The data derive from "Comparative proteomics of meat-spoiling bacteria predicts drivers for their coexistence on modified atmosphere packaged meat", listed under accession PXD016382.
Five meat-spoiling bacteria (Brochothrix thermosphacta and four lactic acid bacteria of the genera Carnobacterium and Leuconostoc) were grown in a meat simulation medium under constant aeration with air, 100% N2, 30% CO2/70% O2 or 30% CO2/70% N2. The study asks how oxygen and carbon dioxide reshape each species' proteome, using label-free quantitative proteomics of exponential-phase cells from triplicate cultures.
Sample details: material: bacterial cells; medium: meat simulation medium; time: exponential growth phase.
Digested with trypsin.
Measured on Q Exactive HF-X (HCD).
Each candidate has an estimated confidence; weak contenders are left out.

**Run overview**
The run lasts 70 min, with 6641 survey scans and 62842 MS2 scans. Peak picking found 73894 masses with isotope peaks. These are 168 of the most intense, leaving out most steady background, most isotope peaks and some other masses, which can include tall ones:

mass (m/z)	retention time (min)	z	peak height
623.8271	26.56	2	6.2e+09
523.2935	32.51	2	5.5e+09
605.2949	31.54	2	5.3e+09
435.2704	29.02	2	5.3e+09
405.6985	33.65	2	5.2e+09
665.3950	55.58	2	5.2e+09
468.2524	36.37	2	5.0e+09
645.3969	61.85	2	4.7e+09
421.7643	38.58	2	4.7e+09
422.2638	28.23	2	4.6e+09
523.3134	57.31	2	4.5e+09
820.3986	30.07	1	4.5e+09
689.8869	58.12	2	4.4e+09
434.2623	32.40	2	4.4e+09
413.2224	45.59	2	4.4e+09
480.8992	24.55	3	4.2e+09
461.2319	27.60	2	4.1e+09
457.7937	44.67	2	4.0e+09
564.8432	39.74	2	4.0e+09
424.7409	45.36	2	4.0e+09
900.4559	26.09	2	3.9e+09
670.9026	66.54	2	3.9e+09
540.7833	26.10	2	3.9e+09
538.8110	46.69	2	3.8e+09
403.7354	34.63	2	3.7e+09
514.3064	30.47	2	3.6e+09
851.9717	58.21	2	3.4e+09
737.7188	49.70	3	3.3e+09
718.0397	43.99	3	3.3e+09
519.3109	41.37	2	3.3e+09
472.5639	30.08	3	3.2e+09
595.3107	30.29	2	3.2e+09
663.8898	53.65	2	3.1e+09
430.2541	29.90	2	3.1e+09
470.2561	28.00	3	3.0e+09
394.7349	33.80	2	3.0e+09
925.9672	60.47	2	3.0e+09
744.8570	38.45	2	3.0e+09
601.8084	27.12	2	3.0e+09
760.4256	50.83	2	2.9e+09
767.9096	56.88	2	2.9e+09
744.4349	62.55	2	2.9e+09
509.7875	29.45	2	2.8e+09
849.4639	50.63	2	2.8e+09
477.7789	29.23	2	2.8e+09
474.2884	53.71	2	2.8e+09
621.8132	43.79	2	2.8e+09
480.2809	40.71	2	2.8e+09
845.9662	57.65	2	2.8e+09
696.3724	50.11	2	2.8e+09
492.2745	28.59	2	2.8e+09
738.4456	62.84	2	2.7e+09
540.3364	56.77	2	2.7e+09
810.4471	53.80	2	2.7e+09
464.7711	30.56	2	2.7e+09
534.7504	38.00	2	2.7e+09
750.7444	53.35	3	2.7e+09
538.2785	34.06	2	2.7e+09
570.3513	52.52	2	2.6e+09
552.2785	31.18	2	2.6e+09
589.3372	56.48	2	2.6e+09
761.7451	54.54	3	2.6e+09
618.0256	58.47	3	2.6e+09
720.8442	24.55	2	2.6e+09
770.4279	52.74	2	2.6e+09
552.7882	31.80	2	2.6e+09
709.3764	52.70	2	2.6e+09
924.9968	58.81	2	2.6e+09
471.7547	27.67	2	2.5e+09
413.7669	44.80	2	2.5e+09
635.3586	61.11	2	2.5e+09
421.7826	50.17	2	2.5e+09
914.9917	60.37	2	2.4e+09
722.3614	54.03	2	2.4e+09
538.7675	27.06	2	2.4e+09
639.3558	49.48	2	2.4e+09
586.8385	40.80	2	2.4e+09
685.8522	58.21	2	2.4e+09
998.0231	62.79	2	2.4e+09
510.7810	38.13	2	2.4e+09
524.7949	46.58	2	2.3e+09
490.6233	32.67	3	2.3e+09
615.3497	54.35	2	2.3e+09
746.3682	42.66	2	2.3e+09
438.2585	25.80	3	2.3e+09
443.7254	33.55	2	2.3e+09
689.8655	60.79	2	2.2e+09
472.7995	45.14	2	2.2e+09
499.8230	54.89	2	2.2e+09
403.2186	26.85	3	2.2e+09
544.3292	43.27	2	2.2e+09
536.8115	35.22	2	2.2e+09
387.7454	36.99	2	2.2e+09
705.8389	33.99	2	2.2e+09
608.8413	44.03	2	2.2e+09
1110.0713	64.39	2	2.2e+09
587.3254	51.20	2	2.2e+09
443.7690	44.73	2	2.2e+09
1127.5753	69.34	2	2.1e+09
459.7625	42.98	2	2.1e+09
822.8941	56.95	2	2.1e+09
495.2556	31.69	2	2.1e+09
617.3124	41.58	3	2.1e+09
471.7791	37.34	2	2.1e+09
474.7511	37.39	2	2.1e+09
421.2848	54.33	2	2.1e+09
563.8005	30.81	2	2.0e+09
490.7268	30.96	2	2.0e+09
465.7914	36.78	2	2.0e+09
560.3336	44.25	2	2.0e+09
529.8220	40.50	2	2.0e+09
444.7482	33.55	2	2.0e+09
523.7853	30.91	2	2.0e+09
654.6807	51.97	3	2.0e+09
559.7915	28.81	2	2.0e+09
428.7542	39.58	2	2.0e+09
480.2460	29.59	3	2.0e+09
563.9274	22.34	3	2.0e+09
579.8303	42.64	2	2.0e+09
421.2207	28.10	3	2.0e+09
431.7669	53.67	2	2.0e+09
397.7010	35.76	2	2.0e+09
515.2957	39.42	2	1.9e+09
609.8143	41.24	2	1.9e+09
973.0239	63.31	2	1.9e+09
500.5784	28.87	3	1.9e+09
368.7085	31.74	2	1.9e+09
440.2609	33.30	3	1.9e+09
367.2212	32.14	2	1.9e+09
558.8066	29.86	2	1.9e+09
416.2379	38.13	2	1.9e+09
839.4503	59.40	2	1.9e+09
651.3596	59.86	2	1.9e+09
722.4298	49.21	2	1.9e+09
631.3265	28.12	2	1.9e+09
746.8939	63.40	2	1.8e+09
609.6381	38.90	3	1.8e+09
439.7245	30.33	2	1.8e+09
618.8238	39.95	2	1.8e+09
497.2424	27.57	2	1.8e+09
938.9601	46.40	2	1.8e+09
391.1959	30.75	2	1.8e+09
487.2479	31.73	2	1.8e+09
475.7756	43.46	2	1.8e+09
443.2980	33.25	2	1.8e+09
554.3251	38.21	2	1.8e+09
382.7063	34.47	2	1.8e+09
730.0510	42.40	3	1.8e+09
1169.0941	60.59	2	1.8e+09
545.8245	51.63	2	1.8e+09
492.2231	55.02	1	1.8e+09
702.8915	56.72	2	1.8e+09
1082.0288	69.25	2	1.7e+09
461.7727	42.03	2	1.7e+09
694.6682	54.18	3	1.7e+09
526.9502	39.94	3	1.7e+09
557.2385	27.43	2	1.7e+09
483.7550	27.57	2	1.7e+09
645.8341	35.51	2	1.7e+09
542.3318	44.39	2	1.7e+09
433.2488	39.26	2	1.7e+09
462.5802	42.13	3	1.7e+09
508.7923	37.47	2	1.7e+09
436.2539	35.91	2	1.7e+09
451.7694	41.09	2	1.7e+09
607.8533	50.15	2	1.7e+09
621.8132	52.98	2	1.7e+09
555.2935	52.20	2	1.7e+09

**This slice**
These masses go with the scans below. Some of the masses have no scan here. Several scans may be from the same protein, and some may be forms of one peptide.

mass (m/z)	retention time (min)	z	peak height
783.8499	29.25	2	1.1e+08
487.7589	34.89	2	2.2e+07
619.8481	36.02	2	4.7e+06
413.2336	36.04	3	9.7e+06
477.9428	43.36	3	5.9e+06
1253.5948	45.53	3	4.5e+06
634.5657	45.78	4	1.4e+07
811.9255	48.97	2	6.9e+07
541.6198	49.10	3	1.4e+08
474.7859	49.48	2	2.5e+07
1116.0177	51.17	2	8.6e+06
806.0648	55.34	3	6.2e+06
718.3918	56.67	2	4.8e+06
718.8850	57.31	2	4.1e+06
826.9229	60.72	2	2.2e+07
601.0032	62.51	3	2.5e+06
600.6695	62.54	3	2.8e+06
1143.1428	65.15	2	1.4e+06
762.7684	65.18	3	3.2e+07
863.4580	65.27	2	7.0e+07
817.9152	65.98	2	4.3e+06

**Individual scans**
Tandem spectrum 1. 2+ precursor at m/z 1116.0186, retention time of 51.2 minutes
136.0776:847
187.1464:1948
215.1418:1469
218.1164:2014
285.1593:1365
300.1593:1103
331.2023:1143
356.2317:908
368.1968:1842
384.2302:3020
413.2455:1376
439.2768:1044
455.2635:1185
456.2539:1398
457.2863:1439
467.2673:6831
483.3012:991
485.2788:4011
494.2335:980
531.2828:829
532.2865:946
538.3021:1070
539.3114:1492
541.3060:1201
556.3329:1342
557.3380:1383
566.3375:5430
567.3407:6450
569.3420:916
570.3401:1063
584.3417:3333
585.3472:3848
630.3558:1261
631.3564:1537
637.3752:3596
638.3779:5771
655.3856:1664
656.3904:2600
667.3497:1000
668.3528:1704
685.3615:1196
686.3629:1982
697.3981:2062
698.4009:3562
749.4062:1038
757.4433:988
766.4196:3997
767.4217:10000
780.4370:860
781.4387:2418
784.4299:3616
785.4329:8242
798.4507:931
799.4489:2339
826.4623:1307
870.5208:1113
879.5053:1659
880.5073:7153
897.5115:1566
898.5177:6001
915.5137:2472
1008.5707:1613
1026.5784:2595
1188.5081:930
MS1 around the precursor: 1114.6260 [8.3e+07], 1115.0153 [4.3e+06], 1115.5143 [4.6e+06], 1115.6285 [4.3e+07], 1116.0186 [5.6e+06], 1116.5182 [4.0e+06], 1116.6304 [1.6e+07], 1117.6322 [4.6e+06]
First choice: TIYDYTATLENGETYSMEK as its M+2 isotope
Probability: 0.40
Annotation: 136.0776 (imm(Y)) | 187.1464 (a2+) | 215.1418 (b2+) | 494.2335 (y4+)

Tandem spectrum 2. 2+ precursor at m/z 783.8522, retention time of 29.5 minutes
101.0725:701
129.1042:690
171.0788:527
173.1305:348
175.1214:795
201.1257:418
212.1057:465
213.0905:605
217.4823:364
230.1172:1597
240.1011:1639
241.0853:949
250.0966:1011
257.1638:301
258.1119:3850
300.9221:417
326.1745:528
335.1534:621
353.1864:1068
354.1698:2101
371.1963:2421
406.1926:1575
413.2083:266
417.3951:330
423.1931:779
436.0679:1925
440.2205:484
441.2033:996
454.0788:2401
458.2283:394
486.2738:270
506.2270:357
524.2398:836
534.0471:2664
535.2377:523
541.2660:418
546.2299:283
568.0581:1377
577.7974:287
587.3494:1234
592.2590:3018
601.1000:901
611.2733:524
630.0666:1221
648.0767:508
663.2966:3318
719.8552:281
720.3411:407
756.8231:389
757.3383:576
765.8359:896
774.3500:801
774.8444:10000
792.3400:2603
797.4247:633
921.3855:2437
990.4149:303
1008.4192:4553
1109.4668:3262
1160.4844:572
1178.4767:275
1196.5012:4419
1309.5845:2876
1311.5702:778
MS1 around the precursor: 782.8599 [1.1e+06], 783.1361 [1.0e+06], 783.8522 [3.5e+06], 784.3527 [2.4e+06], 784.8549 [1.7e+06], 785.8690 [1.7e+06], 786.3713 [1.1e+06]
First choice: QELSTSEEAGEAC(cam)R
Probability: 0.99
Annotation: 101.0725 (a1+) | 173.1305 (int(LS-CO)) | 175.1214 (y1+) | 201.1257 (int(LS)) | 230.1172 (a2+) | 240.1011 (b2-H2O+) | 241.0853 (b2-NH3+) | 258.1119 (b2+) | 335.1534 (y2+) | 353.1864 (b3-H2O+) | 354.1698 (b3-NH3+) | 371.1963 (b3+) | 406.1926 (y3+) | 440.2205 (b4-H2O+) | 441.2033 (b4-NH3+) | 458.2283 (b4+) | 535.2377 (y4+) | 541.2660 (b5-H2O+) | 546.2299 (y10-H2O++) | 592.2590 (y5+) | 663.2966 (y6+) | 774.8444 (precursor-H2O++) | 792.3400 (y7+) | 921.3855 (y8+) | 990.4149 (y9-H2O+) | 1008.4192 (y9+) | 1109.4668 (y10+) | 1196.5012 (y11+) | 1309.5845 (y12+)

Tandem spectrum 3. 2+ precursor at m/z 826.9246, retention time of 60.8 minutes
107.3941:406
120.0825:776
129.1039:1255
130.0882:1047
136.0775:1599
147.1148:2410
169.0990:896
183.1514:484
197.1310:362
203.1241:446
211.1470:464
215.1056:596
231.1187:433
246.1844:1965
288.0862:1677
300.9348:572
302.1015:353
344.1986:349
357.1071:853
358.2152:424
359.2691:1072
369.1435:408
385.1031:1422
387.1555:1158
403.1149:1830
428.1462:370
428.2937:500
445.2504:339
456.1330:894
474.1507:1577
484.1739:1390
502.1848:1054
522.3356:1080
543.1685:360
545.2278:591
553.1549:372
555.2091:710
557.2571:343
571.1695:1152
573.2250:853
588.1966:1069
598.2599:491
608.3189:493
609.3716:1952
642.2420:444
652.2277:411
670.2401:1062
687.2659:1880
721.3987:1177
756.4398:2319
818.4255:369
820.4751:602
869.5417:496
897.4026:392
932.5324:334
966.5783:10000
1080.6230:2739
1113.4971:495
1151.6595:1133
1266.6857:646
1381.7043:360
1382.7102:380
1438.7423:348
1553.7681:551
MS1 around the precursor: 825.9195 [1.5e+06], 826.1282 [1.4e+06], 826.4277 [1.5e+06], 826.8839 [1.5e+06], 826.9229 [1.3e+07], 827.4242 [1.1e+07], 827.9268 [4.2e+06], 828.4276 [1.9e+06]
First choice: VN(deam)GDDANPIFSYLVK
Probability: 0.99
Annotation: 120.0825 (imm(F)) | 129.1039 (y1-H2O+) | 130.0882 (y1-NH3+) | 136.0775 (imm(Y)) | 147.1148 (y1+) | 183.1514 (int(PI-CO)) | 211.1470 (int(PI)) | 215.1056 (b2+) | 246.1844 (y2+) | 288.0862 (int(N(deam)GD)) | 302.1015 (int(DDA)) | 358.2152 (int(PIF)) | 359.2691 (y3+) | 369.1435 (b4-H2O+) | 387.1555 (b4+) | 403.1149 (int(N(deam)GDD)) | 445.2504 (int(PIFS)) | 484.1739 (b5-H2O+) | 502.1848 (b5+) | 522.3356 (y4+) | 545.2278 (a6+) | 555.2091 (b6-H2O+) | 573.2250 (b6+) | 608.3189 (int(PIFSY)) | 609.3716 (y5+) | 670.2401 (b7-NH3+) | 687.2659 (b7+) | 721.3987 (int(PIFSYL)) | 756.4398 (y6+) | 897.4026 (b9+) | 966.5783 (y8+) | 1080.6230 (y9+) | 1113.4971 (b11-H2O+) | 1151.6595 (y10+) | 1266.6857 (y11+) | 1438.7423 (y13+) | 1553.7681 (y14+)

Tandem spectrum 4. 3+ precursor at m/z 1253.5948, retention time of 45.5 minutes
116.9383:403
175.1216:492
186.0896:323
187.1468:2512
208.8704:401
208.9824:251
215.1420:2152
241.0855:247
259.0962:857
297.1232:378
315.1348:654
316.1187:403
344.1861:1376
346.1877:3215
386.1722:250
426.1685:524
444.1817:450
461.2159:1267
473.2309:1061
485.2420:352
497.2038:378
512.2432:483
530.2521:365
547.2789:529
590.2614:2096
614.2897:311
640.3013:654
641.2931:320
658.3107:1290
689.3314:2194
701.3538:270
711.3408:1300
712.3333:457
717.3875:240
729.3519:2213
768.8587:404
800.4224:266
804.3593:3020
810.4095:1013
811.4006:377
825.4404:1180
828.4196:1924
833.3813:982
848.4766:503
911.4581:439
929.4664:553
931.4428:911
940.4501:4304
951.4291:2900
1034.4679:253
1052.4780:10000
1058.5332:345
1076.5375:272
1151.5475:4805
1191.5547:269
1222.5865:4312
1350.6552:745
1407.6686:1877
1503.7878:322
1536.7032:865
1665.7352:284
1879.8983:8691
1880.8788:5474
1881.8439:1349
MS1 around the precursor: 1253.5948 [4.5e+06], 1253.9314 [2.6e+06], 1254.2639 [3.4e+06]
First choice: no confident match

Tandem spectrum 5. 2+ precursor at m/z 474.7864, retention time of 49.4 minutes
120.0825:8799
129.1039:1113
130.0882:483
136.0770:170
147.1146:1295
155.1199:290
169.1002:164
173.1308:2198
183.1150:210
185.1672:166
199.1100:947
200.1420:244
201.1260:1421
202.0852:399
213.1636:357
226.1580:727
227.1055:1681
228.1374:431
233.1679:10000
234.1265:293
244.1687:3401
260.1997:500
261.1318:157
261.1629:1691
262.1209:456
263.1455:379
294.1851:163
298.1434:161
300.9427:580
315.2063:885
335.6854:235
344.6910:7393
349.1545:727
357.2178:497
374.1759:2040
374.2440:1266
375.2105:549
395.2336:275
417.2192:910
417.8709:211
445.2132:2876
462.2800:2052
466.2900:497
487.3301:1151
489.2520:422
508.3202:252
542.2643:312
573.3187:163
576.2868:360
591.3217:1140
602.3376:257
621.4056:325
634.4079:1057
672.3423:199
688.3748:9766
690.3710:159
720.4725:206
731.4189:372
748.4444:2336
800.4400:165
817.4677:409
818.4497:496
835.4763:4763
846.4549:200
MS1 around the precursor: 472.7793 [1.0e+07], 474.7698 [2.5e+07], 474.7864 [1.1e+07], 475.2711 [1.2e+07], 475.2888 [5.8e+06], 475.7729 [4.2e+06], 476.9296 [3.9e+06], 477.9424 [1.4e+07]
First choice: ISNFLNIK
Probability: 0.99
Annotation: 120.0825 (imm(F)) | 129.1039 (y1-H2O+) | 130.0882 (y1-NH3+) | 147.1146 (y1+) | 173.1308 (a2+) | 183.1150 (b2-H2O+) | 201.1260 (b2+) | 244.1687 (y4++) | 260.1997 (y2+) | 298.1434 (b3-NH3+) | 349.1545 (int(SNF)) | 357.2178 (y3-NH3+) | 374.2440 (y3+) | 445.2132 (b4-NH3+) | 487.3301 (y4+) | 489.2520 (int(NFLN)) | 672.3423 (b6-NH3+) | 731.4189 (y6-NH3+) | 748.4444 (y6+) | 817.4677 (y7-H2O+) | 818.4497 (y7-NH3+) | 835.4763 (y7+)

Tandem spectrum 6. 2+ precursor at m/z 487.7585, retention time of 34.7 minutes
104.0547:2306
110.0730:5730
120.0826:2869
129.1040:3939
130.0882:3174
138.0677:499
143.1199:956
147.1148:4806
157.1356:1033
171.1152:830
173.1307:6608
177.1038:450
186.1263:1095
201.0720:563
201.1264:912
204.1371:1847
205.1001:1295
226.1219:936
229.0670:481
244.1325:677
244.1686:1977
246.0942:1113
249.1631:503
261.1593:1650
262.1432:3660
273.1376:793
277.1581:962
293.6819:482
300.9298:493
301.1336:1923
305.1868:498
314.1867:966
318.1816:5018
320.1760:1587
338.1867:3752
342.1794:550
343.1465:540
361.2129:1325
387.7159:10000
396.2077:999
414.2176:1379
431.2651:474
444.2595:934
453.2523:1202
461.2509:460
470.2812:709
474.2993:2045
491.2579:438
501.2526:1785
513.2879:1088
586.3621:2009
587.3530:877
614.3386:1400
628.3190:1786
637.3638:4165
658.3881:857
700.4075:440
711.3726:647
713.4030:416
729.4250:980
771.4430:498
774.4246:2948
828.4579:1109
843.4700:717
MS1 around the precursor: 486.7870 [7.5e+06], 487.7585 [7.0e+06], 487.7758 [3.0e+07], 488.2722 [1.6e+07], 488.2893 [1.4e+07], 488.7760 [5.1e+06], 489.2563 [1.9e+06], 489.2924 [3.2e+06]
First choice: MNAATELPK
Probability: 0.99
Annotation: 104.0547 (imm(M)) | 129.1040 (y1-H2O+) | 130.0882 (y1-NH3+) | 147.1148 (y1+) | 229.0670 (b2-NH3+) | 244.1686 (y2+) | 246.0942 (b2+) | 587.3530 (y5+) | 658.3881 (y6+) | 729.4250 (y7+) | 843.4700 (y8+)

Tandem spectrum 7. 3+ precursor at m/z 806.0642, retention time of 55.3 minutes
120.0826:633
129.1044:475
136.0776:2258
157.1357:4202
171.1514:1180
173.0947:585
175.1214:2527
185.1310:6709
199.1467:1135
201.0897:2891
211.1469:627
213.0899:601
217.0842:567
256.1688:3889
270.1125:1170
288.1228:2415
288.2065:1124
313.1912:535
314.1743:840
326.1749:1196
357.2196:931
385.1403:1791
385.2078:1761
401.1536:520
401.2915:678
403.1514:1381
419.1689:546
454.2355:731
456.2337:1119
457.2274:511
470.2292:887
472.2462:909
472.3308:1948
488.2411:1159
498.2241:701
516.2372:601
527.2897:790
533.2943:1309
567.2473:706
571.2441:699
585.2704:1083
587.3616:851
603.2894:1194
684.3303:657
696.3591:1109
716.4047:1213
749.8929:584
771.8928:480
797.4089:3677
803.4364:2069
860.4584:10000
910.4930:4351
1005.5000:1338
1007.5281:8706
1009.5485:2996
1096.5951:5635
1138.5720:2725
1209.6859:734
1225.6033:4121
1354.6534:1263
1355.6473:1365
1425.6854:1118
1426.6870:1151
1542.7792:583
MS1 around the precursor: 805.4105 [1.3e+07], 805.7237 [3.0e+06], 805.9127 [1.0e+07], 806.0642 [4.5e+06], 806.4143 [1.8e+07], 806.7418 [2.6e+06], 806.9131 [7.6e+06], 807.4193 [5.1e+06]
First choice: no peptide assigned

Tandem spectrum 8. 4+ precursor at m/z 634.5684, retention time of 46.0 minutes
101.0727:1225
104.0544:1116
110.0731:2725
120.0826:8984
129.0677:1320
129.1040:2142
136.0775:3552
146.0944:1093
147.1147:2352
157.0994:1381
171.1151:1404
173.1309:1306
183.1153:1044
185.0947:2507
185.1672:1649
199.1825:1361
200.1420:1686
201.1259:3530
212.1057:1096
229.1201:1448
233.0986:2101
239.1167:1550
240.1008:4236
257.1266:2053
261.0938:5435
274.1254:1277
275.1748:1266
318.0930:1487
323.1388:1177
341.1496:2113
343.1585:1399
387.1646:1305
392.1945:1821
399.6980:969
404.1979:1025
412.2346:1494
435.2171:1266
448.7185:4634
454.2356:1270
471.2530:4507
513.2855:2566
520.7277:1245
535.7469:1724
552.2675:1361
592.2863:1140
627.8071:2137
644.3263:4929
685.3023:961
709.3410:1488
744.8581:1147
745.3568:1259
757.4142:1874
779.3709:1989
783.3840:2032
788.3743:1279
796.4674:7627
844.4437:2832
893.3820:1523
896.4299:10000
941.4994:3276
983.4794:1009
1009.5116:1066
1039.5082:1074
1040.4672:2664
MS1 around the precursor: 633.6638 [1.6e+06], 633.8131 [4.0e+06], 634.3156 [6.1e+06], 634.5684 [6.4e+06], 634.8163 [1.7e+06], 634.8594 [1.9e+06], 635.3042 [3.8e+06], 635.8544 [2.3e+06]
First choice: QQFPSAEYHIAYASPSIMTHAGK as its M+1 isotope
Probability: 0.90
Annotation: 101.0727 (a1+) | 104.0544 (imm(M)) | 110.0731 (imm(H)) | 120.0826 (imm(F)) | 129.0677 (int(AG)) | 129.1040 (y1-H2O+) | 136.0775 (imm(Y)) | 147.1147 (y1+) | 157.0994 (int(PS-CO)) | 173.1309 (int(SI-CO)) | 183.1153 (int(SI-H2O)) | 185.0947 (int(PS)) | 201.1259 (int(SI)) | 233.0986 (int(MT)) | 239.1167 (b2-H2O+) | 240.1008 (b2-NH3+) | 257.1266 (b2+) | 275.1748 (y3+) | 404.1979 (b3+) | 412.2346 (y4+) | 471.2530 (y9++) | 513.2855 (y5+) | 535.7469 (b9-H2O++) | 592.2863 (b10-H2O++) | 627.8071 (b11-H2O++) | 644.3263 (y6+) | 685.3023 (int(PSAEYH)) | 709.3410 (b12-H2O++) | 744.8581 (b13-H2O++) | 745.3568 (b13-NH3++) | 757.4142 (y7+) | 788.3743 (b14-H2O++) | 844.4437 (y8+) | 941.4994 (y9+)

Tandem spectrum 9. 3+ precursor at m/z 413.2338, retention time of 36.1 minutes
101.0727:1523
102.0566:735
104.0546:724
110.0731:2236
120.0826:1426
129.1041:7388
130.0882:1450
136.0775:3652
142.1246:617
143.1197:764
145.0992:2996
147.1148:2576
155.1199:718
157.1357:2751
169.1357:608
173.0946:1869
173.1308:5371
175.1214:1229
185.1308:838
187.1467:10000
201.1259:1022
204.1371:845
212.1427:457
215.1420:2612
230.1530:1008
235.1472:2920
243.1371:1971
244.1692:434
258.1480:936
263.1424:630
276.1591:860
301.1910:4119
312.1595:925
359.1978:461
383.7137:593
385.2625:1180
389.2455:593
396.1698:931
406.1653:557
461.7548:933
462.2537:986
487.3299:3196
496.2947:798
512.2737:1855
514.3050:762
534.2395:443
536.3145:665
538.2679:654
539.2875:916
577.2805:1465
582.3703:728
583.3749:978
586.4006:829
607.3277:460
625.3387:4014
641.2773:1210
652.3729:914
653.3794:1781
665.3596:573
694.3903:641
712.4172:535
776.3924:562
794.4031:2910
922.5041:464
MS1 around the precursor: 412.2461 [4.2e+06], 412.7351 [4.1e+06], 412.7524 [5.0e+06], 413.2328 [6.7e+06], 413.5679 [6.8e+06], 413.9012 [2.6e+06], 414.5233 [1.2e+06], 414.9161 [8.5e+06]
First choice: TITKEEFLEK
Probability: 0.99
Annotation: 102.0566 (imm(E)) | 120.0826 (imm(F)) | 129.1041 (y1-H2O+) | 130.0882 (y1-NH3+) | 147.1148 (y1+) | 187.1467 (a2+) | 215.1420 (b2+) | 258.1480 (y2-H2O+) | 276.1591 (y2+) | 359.1978 (int(TKE)) | 389.2455 (y3+) | 406.1653 (int(EEF)) | 461.7548 (y7++) | 462.2537 (y7++ iso1) | 512.2737 (y8++) | 536.3145 (y4+) | 665.3596 (y5+) | 776.3924 (y6-H2O+) | 794.4031 (y6+) | 922.5041 (y7+)

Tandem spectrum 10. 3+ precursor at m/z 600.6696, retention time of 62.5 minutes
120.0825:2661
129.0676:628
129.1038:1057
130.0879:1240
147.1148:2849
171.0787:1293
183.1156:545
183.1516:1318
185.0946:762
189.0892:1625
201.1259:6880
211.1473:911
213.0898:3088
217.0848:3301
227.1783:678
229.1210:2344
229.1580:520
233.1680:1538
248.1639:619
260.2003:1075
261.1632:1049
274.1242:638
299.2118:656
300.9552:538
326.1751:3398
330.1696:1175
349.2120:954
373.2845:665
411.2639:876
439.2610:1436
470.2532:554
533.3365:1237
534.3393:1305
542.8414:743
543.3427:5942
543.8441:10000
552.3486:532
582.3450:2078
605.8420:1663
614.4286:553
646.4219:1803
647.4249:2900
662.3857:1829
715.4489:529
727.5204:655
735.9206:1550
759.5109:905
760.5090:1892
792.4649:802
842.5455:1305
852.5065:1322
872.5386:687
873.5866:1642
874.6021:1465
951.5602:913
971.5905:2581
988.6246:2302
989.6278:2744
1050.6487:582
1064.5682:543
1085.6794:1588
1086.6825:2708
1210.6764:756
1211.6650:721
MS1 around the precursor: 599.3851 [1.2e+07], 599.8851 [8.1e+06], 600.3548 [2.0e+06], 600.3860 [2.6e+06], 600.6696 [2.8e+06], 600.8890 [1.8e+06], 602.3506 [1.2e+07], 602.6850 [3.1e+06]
First choice: TDLFIC(cam)VVHLDNLIK
Probability: 0.99
Annotation: 120.0825 (imm(F)) | 129.1038 (y1-H2O+) | 130.0879 (y1-NH3+) | 147.1148 (y1+) | 189.0892 (a2+) | 217.0848 (b2+) | 260.2003 (y2+) | 330.1696 (b3+) | 373.2845 (y3+) | 605.8420 (y10++) | 662.3857 (y11++) | 715.4489 (y6+) | 735.9206 (y12++) | 792.4649 (y13++) | 852.5065 (y7+) | 1050.6487 (y9+) | 1210.6764 (y10+)
Probable second peptide in the scan: IPDLILALTTK (2+), giving 211.1473 (b2+) | 248.1639 (y2+) | 326.1751 (b3+) | 349.2120 (y3+) | 439.2610 (b4+) | 533.3365 (y5+) | 552.3486 (b5+) | 646.4219 (y6+) | 759.5109 (y7+)

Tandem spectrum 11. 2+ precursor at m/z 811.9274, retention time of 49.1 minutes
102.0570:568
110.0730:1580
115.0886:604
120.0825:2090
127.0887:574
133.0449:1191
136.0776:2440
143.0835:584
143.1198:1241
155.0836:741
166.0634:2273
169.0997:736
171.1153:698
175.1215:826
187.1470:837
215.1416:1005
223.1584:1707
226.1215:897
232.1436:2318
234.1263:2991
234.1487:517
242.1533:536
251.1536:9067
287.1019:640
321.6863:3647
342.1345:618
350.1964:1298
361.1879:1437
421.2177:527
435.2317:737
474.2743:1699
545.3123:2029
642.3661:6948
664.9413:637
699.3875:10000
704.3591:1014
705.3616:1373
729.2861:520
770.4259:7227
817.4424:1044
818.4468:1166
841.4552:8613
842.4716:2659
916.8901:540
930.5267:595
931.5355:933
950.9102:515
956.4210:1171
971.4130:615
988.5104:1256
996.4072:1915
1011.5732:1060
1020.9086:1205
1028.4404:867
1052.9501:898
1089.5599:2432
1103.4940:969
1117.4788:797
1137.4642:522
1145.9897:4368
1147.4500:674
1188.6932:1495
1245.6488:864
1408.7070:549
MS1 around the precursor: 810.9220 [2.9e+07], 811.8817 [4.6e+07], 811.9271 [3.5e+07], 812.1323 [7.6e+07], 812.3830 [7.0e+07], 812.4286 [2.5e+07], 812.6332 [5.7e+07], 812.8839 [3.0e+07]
First choice: LTYGVTFPMHEISK
Probability: 0.90
Annotation: 102.0570 (imm(E)) | 110.0730 (imm(H)) | 120.0825 (imm(F)) | 136.0776 (imm(Y)) | 187.1470 (a2+) | 215.1416 (b2+) | 234.1487 (y2+) | 421.2177 (y7++) | 435.2317 (b4+) | 988.5104 (y8+) | 1089.5599 (y9+) | 1245.6488 (y11+) | 1408.7070 (y12+)

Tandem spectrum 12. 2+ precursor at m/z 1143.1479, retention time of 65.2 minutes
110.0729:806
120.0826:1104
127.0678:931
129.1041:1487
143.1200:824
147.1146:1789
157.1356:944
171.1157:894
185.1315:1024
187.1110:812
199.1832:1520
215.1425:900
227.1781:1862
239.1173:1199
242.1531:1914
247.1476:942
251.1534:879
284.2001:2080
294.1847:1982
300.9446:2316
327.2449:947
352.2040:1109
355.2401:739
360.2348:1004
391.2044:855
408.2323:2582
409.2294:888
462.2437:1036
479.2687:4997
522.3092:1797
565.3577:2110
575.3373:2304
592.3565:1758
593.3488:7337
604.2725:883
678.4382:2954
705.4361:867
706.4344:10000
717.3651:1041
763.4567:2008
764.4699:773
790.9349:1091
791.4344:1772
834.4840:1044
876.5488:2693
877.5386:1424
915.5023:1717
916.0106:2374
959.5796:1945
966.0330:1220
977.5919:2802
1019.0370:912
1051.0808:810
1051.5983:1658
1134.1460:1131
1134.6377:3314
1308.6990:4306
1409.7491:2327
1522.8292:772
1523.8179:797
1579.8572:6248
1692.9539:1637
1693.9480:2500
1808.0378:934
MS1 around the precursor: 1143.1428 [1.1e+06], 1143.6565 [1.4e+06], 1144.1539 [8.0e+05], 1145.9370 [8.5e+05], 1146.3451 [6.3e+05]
First choice: AIGITHIGLTPFTEELIANFK
Probability: 0.99
Annotation: 110.0729 (imm(H)) | 120.0826 (imm(F)) | 129.1041 (y1-H2O+) | 143.1200 (int(IG-CO)) | 147.1146 (y1+) | 157.1356 (a2+) | 171.1157 (int(IG)) | 185.1315 (b2+) | 199.1832 (int(LI-CO)) | 215.1425 (int(IT)) | 227.1781 (int(LI)) | 239.1173 (int(TH)) | 242.1531 (b3+) | 251.1534 (int(HI)) | 284.2001 (int(IGI)) | 294.1847 (y2+) | 327.2449 (a4+) | 352.2040 (int(ITH)) | 355.2401 (b4+) | 391.2044 (y3-NH3+) | 408.2323 (y3+) | 462.2437 (y4-NH3+) | 479.2687 (y4+) | 565.3577 (a6+) | 575.3373 (b6-H2O+) | 592.3565 (y5+) | 593.3488 (b6+) | 604.2725 (int(PFTEE)) | 678.4382 (a7+) | 705.4361 (y6+) | 706.4344 (b7+) | 763.4567 (b8+) | 790.9349 (b15++) | 791.4344 (b15++ iso1) | 834.4840 (y7+) | 876.5488 (b9+) | 915.5023 (y16++) | 916.0106 (y16++ iso1) | 959.5796 (b10-H2O+) | 966.0330 (y17++) | 977.5919 (b10+) | 1051.0808 (y19++) | 1134.1460 (precursor-H2O++) | 1134.6377 (precursor-NH3++) | 1308.6990 (y11+) | 1409.7491 (y12+) | 1522.8292 (y13+) | 1579.8572 (y14+) | 1692.9539 (y15+) | 1693.9480 (b16+)

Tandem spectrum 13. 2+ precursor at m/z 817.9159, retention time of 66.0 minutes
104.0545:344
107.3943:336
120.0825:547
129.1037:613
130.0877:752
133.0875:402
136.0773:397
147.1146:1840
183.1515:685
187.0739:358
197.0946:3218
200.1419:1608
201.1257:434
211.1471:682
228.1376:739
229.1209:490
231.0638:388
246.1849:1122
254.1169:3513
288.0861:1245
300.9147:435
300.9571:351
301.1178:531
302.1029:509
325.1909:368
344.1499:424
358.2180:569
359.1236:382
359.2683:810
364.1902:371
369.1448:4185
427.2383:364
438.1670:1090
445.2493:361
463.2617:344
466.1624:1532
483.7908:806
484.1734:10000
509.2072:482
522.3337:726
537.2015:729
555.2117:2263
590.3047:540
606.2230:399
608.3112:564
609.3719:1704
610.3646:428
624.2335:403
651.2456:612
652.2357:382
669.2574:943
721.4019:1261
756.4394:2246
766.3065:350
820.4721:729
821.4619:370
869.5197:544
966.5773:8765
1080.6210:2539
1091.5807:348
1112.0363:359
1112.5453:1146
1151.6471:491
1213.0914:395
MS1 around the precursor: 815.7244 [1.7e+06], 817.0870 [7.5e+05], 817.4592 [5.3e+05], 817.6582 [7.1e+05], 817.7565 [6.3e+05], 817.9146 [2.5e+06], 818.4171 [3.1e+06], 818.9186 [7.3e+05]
Against scan 3, the neutral mass is about 18.02 Da lighter. The peaks in common include that scan's y2+, y3+, y4+, y5+, y6+, y8+, y9+ and y10+. Shifted by that mass: scan 3's b2+ to 197.0946, b4+ to 369.1448, b5+ to 484.1734, b6+ to 555.2117, b7+ to 669.2574.
First choice: VN(-nh3)GDDANPIFSYLVK
Probability: 0.75
Annotation: 120.0825 (imm(F)) | 129.1037 (y1-H2O+) | 130.0877 (y1-NH3+) | 136.0773 (imm(Y)) | 147.1146 (y1+) | 183.1515 (int(PI-CO)) | 187.0739 (int(DA)) | 197.0946 (b2+) | 211.1471 (int(PI)) | 231.0638 (int(DD)) | 246.1849 (y2+) | 254.1169 (b3+) | 288.0861 (int(GDD)) | 301.1178 (int(DAN)) | 302.1029 (int(DDA)) | 325.1909 (int(NPI)) | 358.2180 (int(PIF)) | 359.1236 (int(GDDA)) | 359.2683 (y3+) | 364.1902 (int(SYL)) | 369.1448 (b4+) | 445.2493 (int(PIFS)) | 463.2617 (int(SYLV)) | 466.1624 (b5-H2O+) | 483.7908 (y8++) | 484.1734 (b5+) | 522.3337 (y4+) | 537.2015 (b6-H2O+) | 555.2117 (b6+) | 608.3112 (int(PIFSY)) | 609.3719 (y5+) | 651.2456 (b7-H2O+) | 652.2357 (b7-NH3+) | 669.2574 (b7+) | 721.4019 (int(PIFSYL)) | 756.4394 (y6+) | 766.3065 (b8+) | 869.5197 (y7+) | 966.5773 (y8+) | 1080.6210 (y9+) | 1151.6471 (y10+)

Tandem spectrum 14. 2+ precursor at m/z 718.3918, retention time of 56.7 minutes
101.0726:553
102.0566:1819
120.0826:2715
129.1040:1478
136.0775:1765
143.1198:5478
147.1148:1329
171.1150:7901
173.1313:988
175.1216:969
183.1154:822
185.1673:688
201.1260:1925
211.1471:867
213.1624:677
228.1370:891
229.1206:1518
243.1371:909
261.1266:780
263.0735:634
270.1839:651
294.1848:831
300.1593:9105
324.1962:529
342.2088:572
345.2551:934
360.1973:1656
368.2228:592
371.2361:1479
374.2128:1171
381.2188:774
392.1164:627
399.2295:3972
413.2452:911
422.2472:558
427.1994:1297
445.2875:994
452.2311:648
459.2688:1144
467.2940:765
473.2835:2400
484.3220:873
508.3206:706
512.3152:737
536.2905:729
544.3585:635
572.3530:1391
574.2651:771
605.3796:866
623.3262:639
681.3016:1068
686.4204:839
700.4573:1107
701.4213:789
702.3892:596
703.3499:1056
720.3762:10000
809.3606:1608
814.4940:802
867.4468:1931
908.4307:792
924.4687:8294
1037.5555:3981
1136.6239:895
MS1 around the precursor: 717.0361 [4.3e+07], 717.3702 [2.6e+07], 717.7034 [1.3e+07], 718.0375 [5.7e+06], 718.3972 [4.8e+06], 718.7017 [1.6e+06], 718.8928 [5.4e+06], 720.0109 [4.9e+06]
First choice: GLEVLGFPSNQFK
Probability: 0.99
Annotation: 101.0726 (imm(Q)) | 102.0566 (imm(E)) | 120.0826 (imm(F)) | 129.1040 (y1-H2O+) | 143.1198 (a2+) | 147.1148 (y1+) | 171.1150 (b2+) | 185.1673 (int(VL-CO)) | 201.1260 (int(EV-CO)) | 213.1624 (int(VL)) | 229.1206 (int(EV)) | 243.1371 (int(LE)) | 270.1839 (int(VLG)) | 294.1848 (y2+) | 300.1593 (b3+) | 324.1962 (int(LEV-H2O)) | 342.2088 (int(LEV)) | 371.2361 (a4+) | 381.2188 (b4-H2O+) | 399.2295 (b4+) | 422.2472 (y3+) | 427.1994 (int(PSNQ)) | 484.3220 (a5+) | 512.3152 (b5+) | 536.2905 (y4+) | 623.3262 (y5+) | 703.3499 (y6-NH3+) | 720.3762 (y6+) | 867.4468 (y7+) | 924.4687 (y8+) | 1037.5555 (y9+) | 1136.6239 (y10+)
Probable second peptide in the scan: KPYVVNIEEATVQNDNYR (3+), giving 175.1216 (y1+) | 452.2311 (y3+) | 681.3016 (y5+) | 809.3606 (y6+) | 814.4940 (b7+) | 908.4307 (y7+)

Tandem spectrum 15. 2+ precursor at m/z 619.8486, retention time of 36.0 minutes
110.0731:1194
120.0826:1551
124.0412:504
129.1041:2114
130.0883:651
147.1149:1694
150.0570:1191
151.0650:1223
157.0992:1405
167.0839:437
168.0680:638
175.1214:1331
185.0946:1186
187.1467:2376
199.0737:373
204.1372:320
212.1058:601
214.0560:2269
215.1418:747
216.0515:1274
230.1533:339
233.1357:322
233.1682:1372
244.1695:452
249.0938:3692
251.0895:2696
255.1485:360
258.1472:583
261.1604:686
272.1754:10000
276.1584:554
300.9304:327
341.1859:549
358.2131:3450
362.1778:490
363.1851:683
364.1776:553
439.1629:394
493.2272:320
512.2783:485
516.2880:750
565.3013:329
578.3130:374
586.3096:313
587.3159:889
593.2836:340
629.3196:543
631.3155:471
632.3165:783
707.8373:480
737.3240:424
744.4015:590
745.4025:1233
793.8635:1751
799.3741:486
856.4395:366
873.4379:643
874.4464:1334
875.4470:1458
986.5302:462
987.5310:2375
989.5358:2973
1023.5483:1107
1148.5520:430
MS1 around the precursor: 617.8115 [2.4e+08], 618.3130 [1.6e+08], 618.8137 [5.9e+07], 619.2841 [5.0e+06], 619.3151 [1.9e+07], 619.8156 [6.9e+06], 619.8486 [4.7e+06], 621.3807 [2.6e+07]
First choice: TITKEEFLEK as its M+1 isotope
Probability: 0.45
Annotation: 120.0826 (imm(F)) | 129.1041 (y1-H2O+) | 130.0883 (y1-NH3+) | 147.1149 (y1+) | 187.1467 (a2+) | 215.1418 (b2+) | 258.1472 (y2-H2O+) | 276.1584 (y2+) | 512.2783 (y8++) | 1023.5483 (y8+)

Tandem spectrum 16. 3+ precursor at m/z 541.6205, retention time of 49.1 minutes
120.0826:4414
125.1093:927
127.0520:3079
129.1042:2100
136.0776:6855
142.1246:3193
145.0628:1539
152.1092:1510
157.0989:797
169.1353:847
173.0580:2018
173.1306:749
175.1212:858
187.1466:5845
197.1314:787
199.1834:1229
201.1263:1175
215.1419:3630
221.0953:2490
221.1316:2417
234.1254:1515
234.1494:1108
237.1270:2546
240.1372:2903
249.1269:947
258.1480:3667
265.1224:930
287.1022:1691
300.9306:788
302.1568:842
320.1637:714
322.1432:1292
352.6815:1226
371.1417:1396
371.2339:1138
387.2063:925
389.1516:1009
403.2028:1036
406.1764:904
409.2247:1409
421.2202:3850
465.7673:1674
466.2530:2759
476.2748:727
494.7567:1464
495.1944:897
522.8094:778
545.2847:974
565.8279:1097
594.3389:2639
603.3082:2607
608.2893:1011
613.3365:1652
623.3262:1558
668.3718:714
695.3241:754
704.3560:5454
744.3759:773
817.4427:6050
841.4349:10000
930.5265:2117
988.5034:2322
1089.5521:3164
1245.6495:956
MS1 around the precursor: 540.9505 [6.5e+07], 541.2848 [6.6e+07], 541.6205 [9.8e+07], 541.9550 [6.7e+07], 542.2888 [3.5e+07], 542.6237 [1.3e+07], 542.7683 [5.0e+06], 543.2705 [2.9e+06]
The same neutral mass as scan 11, in a different charge state and at about the same time. Shared peaks include scan 11's b2+, y2+, y7++, y8+, y9+ and y11+.
First choice: LTYGVTFPMHEISK
Probability: 0.99
Annotation: 120.0826 (imm(F)) | 129.1042 (y1-H2O+) | 136.0776 (imm(Y)) | 187.1466 (a2+) | 197.1314 (b2-H2O+) | 215.1419 (b2+) | 234.1494 (y2+) | 240.1372 (int(GVT-H2O)) | 258.1480 (int(GVT)) | 320.1637 (int(YGV)) | 322.1432 (int(TYG)) | 421.2202 (y7++) | 476.2748 (y4+) | 494.7567 (y8++) | 545.2847 (y9++) | 608.2893 (int(PMHEI)) | 613.3365 (y5+) | 623.3262 (y11++) | 695.3241 (int(PMHEIS)) | 744.3759 (y6+) | 841.4349 (y7+) | 988.5034 (y8+) | 1089.5521 (y9+) | 1245.6495 (y11+)

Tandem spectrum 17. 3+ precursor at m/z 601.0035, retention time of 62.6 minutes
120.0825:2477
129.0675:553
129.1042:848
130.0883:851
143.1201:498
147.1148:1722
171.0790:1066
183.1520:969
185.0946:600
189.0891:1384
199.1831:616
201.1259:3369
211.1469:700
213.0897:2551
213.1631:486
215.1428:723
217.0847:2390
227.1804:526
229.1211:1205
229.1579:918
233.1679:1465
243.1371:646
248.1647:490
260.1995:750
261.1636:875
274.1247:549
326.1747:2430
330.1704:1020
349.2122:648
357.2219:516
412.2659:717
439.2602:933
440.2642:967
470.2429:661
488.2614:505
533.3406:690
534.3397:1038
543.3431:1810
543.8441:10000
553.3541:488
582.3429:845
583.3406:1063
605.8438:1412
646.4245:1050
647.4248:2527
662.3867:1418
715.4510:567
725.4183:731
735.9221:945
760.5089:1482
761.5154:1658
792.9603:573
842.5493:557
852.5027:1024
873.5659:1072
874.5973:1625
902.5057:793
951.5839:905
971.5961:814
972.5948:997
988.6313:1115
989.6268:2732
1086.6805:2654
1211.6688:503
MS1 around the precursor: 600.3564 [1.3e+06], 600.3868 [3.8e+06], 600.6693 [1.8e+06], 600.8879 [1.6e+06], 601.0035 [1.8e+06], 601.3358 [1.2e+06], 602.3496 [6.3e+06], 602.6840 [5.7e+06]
First choice: TDLFIC(cam)VVHLDNLIK as its M+1 isotope
Probability: 0.99
Annotation: 120.0825 (imm(F)) | 129.1042 (y1-H2O+) | 130.0883 (y1-NH3+) | 147.1148 (y1+) | 189.0891 (a2+) | 217.0847 (b2+) | 260.1995 (y2+) | 330.1704 (b3+) | 605.8438 (y10++) | 662.3867 (y11++) | 715.4510 (y6+) | 735.9221 (y12++) | 852.5027 (y7+) | 951.5839 (y8+)

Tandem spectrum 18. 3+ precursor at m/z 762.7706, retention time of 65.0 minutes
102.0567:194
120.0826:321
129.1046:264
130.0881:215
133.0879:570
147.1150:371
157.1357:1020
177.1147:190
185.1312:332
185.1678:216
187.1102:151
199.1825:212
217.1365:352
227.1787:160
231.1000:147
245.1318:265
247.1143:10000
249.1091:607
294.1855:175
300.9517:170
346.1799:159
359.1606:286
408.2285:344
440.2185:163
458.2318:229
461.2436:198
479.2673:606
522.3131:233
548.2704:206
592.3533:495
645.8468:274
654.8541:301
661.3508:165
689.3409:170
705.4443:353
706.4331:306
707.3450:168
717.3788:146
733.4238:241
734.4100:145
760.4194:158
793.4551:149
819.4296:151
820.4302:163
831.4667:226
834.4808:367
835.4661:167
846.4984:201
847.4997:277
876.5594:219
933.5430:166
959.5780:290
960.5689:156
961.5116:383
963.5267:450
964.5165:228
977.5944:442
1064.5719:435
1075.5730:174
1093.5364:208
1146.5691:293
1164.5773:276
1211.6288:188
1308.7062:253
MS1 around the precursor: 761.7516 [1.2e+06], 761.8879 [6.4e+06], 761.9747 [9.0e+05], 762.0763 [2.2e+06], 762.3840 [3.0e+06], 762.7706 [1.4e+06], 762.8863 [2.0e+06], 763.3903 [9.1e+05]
First choice: AIGITHIGLTPFTEELIANFK as its M+1 isotope
Probability: 0.99
Annotation: 102.0567 (imm(E)) | 120.0826 (imm(F)) | 129.1046 (y1-H2O+) | 130.0881 (y1-NH3+) | 147.1150 (y1+) | 157.1357 (a2+) | 185.1312 (b2+) | 294.1855 (y2+) | 346.1799 (int(TPF)) | 408.2285 (y3+) | 479.2673 (y4+) | 592.3533 (y5+) | 645.8468 (y11-H2O++) | 654.8541 (y11++) | 705.4443 (y6+) | 706.4331 (b7+) | 834.4808 (y7+) | 959.5780 (b10-H2O+) | 963.5267 (y8+) | 977.5944 (b10+) | 1064.5719 (y9+) | 1308.7062 (y11+)

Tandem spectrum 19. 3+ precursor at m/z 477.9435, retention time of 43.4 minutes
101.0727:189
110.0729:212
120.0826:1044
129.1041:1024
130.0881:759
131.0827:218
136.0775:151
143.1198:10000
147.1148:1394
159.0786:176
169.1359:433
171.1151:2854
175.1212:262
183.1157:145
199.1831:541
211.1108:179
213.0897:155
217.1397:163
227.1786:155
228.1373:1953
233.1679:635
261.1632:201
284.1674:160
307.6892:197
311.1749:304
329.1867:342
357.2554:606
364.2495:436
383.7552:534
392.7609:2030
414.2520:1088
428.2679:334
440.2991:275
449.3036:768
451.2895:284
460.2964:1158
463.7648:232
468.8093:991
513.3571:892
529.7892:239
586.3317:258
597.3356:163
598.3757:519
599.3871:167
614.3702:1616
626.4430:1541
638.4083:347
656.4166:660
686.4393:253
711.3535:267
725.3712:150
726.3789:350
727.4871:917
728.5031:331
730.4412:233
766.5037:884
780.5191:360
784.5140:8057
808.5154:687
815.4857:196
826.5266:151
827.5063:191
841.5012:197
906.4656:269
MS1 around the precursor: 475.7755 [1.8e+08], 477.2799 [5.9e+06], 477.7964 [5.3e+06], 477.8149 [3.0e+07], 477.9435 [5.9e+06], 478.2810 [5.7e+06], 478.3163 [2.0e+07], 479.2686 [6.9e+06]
First choice: FLIDQEGNIVKR
Probability: 0.90
Annotation: 101.0727 (imm(Q)) | 120.0826 (imm(F)) | 175.1212 (y1+) | 233.1679 (a2+) | 261.1632 (b2+) | 463.7648 (y8-NH3++) | 529.7892 (y9++) | 586.3317 (y10++) | 686.4393 (y6+) | 815.4857 (y7+)

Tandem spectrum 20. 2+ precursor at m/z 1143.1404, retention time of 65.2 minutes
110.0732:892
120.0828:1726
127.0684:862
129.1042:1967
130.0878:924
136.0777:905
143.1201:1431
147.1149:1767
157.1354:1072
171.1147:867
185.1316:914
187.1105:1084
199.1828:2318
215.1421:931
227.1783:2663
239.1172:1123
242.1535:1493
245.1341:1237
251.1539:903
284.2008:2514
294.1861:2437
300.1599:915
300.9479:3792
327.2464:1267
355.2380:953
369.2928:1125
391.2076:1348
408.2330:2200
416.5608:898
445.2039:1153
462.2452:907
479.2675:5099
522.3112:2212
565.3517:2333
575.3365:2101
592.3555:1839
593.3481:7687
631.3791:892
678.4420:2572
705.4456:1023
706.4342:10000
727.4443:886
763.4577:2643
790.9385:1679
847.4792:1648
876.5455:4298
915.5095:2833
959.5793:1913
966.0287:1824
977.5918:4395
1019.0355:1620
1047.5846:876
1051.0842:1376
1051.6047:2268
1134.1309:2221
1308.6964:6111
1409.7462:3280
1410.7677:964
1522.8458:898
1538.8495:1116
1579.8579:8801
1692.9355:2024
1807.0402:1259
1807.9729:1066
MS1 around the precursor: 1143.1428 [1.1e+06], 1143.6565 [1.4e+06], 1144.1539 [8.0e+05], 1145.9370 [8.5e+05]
Same precursor as scan 12 and at about the same time. The peaks in common include scan 12's y11+, y12+, y13+, y14+, y15+, y16++, y17++ and y19++.
First choice: AIGITHIGLTPFTEELIANFK
Probability: 0.90
Annotation: 110.0732 (imm(H)) | 120.0828 (imm(F)) | 129.1042 (y1-H2O+) | 130.0878 (y1-NH3+) | 143.1201 (int(IG-CO)) | 147.1149 (y1+) | 157.1354 (a2+) | 171.1147 (int(IG)) | 185.1316 (b2+) | 199.1828 (int(LI-CO)) | 215.1421 (int(IT)) | 227.1783 (int(LI)) | 239.1172 (int(TH)) | 242.1535 (b3+) | 245.1341 (int(PF)) | 251.1539 (int(HI)) | 284.2008 (int(IGI)) | 294.1861 (y2+) | 327.2464 (a4+) | 355.2380 (b4+) | 391.2076 (y3-NH3+) | 408.2330 (y3+) | 462.2452 (y4-NH3+) | 479.2675 (y4+) | 565.3517 (a6+) | 575.3365 (b6-H2O+) | 592.3555 (y5+) | 593.3481 (b6+) | 678.4420 (a7+) | 705.4456 (y6+) | 706.4342 (b7+) | 763.4577 (b8+) | 790.9385 (b15++) | 847.4792 (b16++) | 876.5455 (b9+) | 915.5095 (y16++) | 959.5793 (b10-H2O+) | 966.0287 (y17++) | 977.5918 (b10+) | 1051.0842 (y19++) | 1134.1309 (precursor-H2O++) | 1308.6964 (y11+) | 1409.7462 (y12+) | 1522.8458 (y13+) | 1579.8579 (y14+) | 1692.9355 (y15+) | 1807.0402 (b17+)

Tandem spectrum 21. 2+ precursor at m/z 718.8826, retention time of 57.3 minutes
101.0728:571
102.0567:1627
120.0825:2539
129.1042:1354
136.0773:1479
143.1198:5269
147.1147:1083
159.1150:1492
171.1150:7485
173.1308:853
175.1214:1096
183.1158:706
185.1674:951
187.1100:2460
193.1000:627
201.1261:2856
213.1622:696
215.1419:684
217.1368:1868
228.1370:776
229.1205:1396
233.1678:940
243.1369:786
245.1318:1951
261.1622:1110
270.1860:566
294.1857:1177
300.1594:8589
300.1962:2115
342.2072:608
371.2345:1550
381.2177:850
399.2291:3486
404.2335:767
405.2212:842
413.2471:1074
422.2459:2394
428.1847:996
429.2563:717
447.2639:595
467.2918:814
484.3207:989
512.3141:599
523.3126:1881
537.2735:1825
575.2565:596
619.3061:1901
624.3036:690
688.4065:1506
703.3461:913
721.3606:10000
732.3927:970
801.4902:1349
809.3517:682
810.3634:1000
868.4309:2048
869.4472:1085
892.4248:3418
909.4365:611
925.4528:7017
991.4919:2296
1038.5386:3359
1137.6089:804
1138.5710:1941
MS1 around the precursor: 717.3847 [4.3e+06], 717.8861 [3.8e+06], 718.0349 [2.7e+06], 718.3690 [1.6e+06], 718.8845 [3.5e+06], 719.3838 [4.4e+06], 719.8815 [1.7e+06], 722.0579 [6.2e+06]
Against scan 14, this peptide measures about 0.98 Da heavier. The peaks in common include scan 14's b2+, b3+, b4+, b5+, y1+, y2+ and y3+. Shifted by that mass: that scan's y4+ to 537.2735, y5+ to 624.3036, y6+ to 721.3606, y7+ to 868.4309, y8+ to 925.4528.
First choice: GLEVLGFPSN(deam)QFK
Probability: 0.99
Annotation: 101.0728 (imm(Q)) | 102.0567 (imm(E)) | 120.0825 (imm(F)) | 129.1042 (y1-H2O+) | 143.1198 (a2+) | 147.1147 (y1+) | 171.1150 (b2+) | 185.1674 (int(VL-CO)) | 201.1261 (int(EV-CO)) | 213.1622 (int(VL)) | 215.1419 (int(LE-CO)) | 217.1368 (int(FP-CO)) | 229.1205 (int(EV)) | 243.1369 (int(LE)) | 245.1318 (int(FP)) | 270.1860 (int(VLG)) | 294.1857 (y2+) | 300.1594 (b3+) | 342.2072 (int(LEV)) | 371.2345 (a4+) | 381.2177 (b4-H2O+) | 399.2291 (b4+) | 404.2335 (y3-H2O+) | 405.2212 (y3-NH3+) | 422.2459 (y3+) | 428.1847 (int(PSN(deam)Q)) | 484.3207 (a5+) | 512.3141 (b5+) | 537.2735 (y4+) | 575.2565 (int(PSN(deam)QF)) | 624.3036 (y5+) | 703.3461 (y6-H2O+) | 721.3606 (y6+) | 868.4309 (y7+) | 925.4528 (y8+) | 1038.5386 (y9+) | 1137.6089 (y10+)

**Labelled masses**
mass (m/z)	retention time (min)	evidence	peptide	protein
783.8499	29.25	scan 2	QELSTSEEAGEAC(cam)R	Glutathione peroxidase (A0AAW9JW64)
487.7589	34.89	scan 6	MNAATELPK	DegV family protein (A0AAW9JX98)
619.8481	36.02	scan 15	TITKEEFLEK as its M+1 isotope (only a guess)	DegV family protein (A0AAW9JX98), if the peptide is right
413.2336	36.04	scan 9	TITKEEFLEK	DegV family protein (A0AAW9JX98)
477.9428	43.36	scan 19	FLIDQEGNIVKR	Glutathione peroxidase (A0AAW9JW64)
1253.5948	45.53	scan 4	unknown	-
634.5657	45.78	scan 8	QQFPSAEYHIAYASPSIMTHAGK as its M+1 isotope	DegV family protein (A0AAW9JX98)
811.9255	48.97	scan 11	LTYGVTFPMHEISK	Glutathione peroxidase (A0AAW9JW64)
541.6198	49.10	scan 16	LTYGVTFPMHEISK	Glutathione peroxidase (A0AAW9JW64)
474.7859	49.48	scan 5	ISNFLNIK	DegV family protein (A0AAW9JX98)
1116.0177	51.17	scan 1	TIYDYTATLENGETYSMEK as its M+2 isotope (only a guess)	Glutathione peroxidase (A0AAW9JW64), if the peptide is right
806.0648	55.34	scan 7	unknown	-
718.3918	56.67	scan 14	GLEVLGFPSNQFK	Glutathione peroxidase (A0AAW9JW64)
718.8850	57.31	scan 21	GLEVLGFPSN(deam)QFK	Glutathione peroxidase (A0AAW9JW64)
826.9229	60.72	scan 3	VN(deam)GDDANPIFSYLVK	Glutathione peroxidase (A0AAW9JW64)
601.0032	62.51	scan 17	TDLFIC(cam)VVHLDNLIK as its M+1 isotope	DegV family protein (A0AAW9JX98)
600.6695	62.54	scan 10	TDLFIC(cam)VVHLDNLIK	DegV family protein (A0AAW9JX98)
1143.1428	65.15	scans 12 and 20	AIGITHIGLTPFTEELIANFK	DegV family protein (A0AAW9JX98)
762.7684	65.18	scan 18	AIGITHIGLTPFTEELIANFK as its M+1 isotope	DegV family protein (A0AAW9JX98)
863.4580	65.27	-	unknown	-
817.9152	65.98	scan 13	VN(-nh3)GDDANPIFSYLVK (uncertain)	Glutathione peroxidase (A0AAW9JW64), if the peptide is right

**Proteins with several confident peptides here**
- Scans 2, 3, 11, 14, 16, 19 and 21: 5 peptides of Glutathione peroxidase (RAK27_12795, A0AAW9JW64). These scans cover residues 55-110 and 127-138 of its 159 residues. Scans 1 and 13 may belong here too.
- Scans 5, 6, 8, 9, 10, 12, 17, 18 and 20: 6 peptides of DegV family protein (RAK27_05585, A0AAW9JX98). These scans cover residues 43-61, 154-168, 179-186 and 227-270 of its 280 residues. Scan 15 may belong here too.